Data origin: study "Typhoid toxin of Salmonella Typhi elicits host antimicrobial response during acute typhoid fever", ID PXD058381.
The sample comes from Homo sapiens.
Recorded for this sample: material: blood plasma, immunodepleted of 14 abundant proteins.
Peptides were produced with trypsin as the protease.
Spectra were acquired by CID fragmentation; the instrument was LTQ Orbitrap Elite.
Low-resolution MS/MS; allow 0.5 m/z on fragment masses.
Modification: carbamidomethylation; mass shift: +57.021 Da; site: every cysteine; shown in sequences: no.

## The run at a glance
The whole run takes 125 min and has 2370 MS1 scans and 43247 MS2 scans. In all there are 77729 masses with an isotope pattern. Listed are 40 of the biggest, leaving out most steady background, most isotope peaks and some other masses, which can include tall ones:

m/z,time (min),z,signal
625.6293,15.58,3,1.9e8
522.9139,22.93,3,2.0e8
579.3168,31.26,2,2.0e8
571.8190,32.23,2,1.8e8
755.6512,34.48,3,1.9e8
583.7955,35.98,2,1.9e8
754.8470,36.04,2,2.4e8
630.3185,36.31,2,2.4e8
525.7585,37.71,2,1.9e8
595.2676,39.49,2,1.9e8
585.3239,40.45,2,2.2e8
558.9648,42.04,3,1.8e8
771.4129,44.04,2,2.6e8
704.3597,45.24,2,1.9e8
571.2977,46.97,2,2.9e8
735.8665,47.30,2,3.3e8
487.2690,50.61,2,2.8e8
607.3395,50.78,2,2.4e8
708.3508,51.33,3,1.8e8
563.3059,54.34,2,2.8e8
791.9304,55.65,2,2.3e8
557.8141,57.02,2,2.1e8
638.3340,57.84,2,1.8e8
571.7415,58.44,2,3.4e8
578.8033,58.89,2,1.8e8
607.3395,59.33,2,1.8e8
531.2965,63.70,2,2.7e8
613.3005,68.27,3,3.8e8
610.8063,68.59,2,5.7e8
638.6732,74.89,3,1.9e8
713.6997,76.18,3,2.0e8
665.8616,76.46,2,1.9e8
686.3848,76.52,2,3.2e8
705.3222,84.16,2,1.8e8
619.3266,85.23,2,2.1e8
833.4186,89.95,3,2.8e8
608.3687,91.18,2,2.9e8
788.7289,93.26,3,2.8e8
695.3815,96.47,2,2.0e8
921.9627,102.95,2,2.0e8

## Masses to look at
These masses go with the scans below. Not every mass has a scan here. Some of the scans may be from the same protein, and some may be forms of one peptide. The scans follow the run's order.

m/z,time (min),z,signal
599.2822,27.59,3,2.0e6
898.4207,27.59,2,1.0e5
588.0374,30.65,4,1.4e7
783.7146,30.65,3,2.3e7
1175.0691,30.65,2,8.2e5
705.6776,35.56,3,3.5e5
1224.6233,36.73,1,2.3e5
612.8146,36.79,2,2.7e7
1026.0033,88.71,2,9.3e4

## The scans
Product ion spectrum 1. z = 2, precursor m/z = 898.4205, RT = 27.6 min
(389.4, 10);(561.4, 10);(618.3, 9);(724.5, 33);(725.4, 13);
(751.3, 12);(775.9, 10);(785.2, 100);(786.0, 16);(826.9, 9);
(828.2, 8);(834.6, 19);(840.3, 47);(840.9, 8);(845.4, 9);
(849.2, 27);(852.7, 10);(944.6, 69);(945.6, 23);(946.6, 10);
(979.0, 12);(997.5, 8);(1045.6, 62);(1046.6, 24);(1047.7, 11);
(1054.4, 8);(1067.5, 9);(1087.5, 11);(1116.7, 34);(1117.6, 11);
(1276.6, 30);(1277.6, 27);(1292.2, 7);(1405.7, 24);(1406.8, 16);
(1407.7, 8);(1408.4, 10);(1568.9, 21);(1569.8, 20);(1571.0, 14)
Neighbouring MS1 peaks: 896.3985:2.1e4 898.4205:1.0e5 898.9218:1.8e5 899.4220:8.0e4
Fragment annotation: y4 389.4; y6 561.4; y7 724.5; y7 13C 725.4; b6 751.3; y14-H2O++ 775.9; y14++ 785.2; y15++ 849.2; y9 944.6; y9 13C 945.6; y10 1045.6; y10 13C 1046.6; b9-H2O 1054.4; y11 1116.7; y11 13C 1117.6; y12 1276.6; y12 13C 1277.6; y13 1405.7; y13 13C 1406.8; b12 1407.7; y14 1568.9; y14 13C 1569.8
Best match: VQYECATGYYTAGGKK
Confidence in the match: 99%

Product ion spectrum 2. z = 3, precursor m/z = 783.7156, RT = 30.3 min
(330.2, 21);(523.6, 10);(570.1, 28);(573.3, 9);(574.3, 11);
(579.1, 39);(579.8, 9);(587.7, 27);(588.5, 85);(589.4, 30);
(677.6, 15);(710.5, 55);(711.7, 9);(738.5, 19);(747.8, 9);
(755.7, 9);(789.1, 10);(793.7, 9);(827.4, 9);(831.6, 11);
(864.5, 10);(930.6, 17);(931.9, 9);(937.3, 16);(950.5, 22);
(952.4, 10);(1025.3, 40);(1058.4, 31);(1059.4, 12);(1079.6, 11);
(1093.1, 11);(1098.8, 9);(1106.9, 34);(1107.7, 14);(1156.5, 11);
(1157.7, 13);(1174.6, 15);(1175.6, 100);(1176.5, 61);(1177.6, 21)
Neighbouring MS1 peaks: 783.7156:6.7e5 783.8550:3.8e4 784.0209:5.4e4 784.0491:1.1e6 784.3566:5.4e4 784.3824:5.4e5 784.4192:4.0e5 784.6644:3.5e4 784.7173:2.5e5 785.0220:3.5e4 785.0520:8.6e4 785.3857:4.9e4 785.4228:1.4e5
Fragment annotation: b5 573.3; y11++ 588.5; y13++ 710.5; b14++ 793.7; y15++ 831.6; b8 930.6; y9 950.5; b18++ 1025.3; y19++ 1058.4; b20-H2O++ 1093.1; y20++ 1106.9; b10-NH3 or y11-H2O 1157.7; b10 1174.6; y11 1175.6; y11 13C 1176.5
Best match: HPLKPDNQPFPQSVSESCPGK
Confidence in the match: 99%

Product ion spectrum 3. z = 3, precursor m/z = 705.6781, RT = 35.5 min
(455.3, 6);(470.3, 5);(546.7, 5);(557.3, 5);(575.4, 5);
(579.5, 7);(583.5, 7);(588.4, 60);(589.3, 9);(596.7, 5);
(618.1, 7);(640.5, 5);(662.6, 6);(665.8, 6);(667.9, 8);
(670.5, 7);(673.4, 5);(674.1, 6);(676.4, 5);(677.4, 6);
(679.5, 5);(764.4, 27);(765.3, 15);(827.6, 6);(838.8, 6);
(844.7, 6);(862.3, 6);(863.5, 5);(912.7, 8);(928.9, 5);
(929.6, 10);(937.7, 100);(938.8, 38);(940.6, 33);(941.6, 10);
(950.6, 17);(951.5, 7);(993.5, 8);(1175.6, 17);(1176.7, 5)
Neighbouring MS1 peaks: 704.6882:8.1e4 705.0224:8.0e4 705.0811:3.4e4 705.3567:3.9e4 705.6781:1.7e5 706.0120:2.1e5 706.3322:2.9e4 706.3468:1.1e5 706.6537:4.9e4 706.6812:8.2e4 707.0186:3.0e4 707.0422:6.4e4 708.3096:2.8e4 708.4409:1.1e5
Compared with scan 2, the neutral mass is about 234.11 Da lighter. Shared peaks include scan 2's y9, y11 and y11++. Moved by the same mass, divided by the ion's charge: scan 2's b10 to 940.6 (b8 here), b14++ to 676.4 (b12++ here).
Fragment annotation: b10++ 583.5; y11++ 588.4; b12++ 676.4; y6 677.4; b6-NH3 679.5; y7 764.4; y7 13C 765.3; a8 912.7; y17++ 937.7; b8 940.6; b8 13C 941.6; y9 950.6; y9 13C 951.5; y11 1175.6; y11 13C 1176.7
Best match: LKPDNQPFPQSVSESCPGK
Confidence in the match: 90%

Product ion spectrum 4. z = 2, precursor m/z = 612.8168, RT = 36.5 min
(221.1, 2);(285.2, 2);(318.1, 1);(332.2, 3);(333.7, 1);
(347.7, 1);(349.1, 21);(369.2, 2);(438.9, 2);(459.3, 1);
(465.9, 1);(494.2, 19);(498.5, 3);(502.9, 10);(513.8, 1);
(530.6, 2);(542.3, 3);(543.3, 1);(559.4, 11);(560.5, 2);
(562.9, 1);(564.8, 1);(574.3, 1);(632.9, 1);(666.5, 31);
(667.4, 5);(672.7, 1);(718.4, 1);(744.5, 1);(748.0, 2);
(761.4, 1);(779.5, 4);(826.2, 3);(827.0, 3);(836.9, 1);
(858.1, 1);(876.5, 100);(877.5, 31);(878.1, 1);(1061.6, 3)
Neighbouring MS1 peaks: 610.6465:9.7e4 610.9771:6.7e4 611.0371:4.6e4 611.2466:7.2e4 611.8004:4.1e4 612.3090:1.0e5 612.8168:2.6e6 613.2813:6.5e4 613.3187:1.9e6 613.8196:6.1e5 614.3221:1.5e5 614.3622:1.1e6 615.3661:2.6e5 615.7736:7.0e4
Fragment annotation: b2 221.1; b3 or y3 349.1; y9++ 502.9; b5-NH3 542.3; b5-NH3 13C 543.3; b5 559.4; b5 13C 560.5; y6 666.5; y6 13C 667.4; y7 779.5; y8 876.5; y8 13C 877.5
Best match: YGQPLPGYTTK
Confidence in the match: 99%

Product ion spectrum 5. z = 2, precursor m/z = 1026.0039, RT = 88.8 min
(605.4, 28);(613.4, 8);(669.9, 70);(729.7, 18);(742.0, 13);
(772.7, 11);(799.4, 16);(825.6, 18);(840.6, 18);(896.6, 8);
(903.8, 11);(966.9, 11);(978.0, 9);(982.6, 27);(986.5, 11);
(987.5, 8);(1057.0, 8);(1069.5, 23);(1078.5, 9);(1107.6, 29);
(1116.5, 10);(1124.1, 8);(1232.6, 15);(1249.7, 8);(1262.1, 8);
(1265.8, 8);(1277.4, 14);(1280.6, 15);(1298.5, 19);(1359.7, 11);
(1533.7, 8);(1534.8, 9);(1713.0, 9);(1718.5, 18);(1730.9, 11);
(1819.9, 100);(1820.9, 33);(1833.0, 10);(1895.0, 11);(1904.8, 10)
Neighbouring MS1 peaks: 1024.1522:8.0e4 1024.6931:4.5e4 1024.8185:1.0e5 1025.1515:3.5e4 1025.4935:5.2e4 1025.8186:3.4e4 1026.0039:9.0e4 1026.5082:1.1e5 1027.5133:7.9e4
Fragment annotation: y11++ 605.4; y12++ 669.9; y7 772.7; b8-NH3 896.6; y9 982.6; b9 1069.5; b16 1819.9; b16 13C 1820.9
Best match: [+27.9949]-CQPSPDEARPLQALLDGR
Confidence in the match: 35%

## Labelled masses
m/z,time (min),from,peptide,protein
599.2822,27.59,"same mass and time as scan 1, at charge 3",VQYECATGYYTAGGKK,F13B
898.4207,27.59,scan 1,VQYECATGYYTAGGKK,F13B
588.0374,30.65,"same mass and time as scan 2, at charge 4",HPLKPDNQPFPQSVSESCPGK,HRG
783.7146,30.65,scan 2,HPLKPDNQPFPQSVSESCPGK,HRG
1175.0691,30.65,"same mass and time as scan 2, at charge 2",HPLKPDNQPFPQSVSESCPGK,HRG
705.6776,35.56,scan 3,LKPDNQPFPQSVSESCPGK,HRG
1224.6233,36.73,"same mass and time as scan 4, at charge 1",YGQPLPGYTTK,IGFBP3
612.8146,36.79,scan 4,YGQPLPGYTTK,IGFBP3
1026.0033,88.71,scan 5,[+27.9949]-CQPSPDEARPLQALLDGR (only a guess),"IGFBP3, if the peptide is right"

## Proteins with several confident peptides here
- Scans 2 and 3: 2 peptides of Histidine-rich glycoprotein (HRG, P04196). These scans cover residues 487-507 of its 525 residues.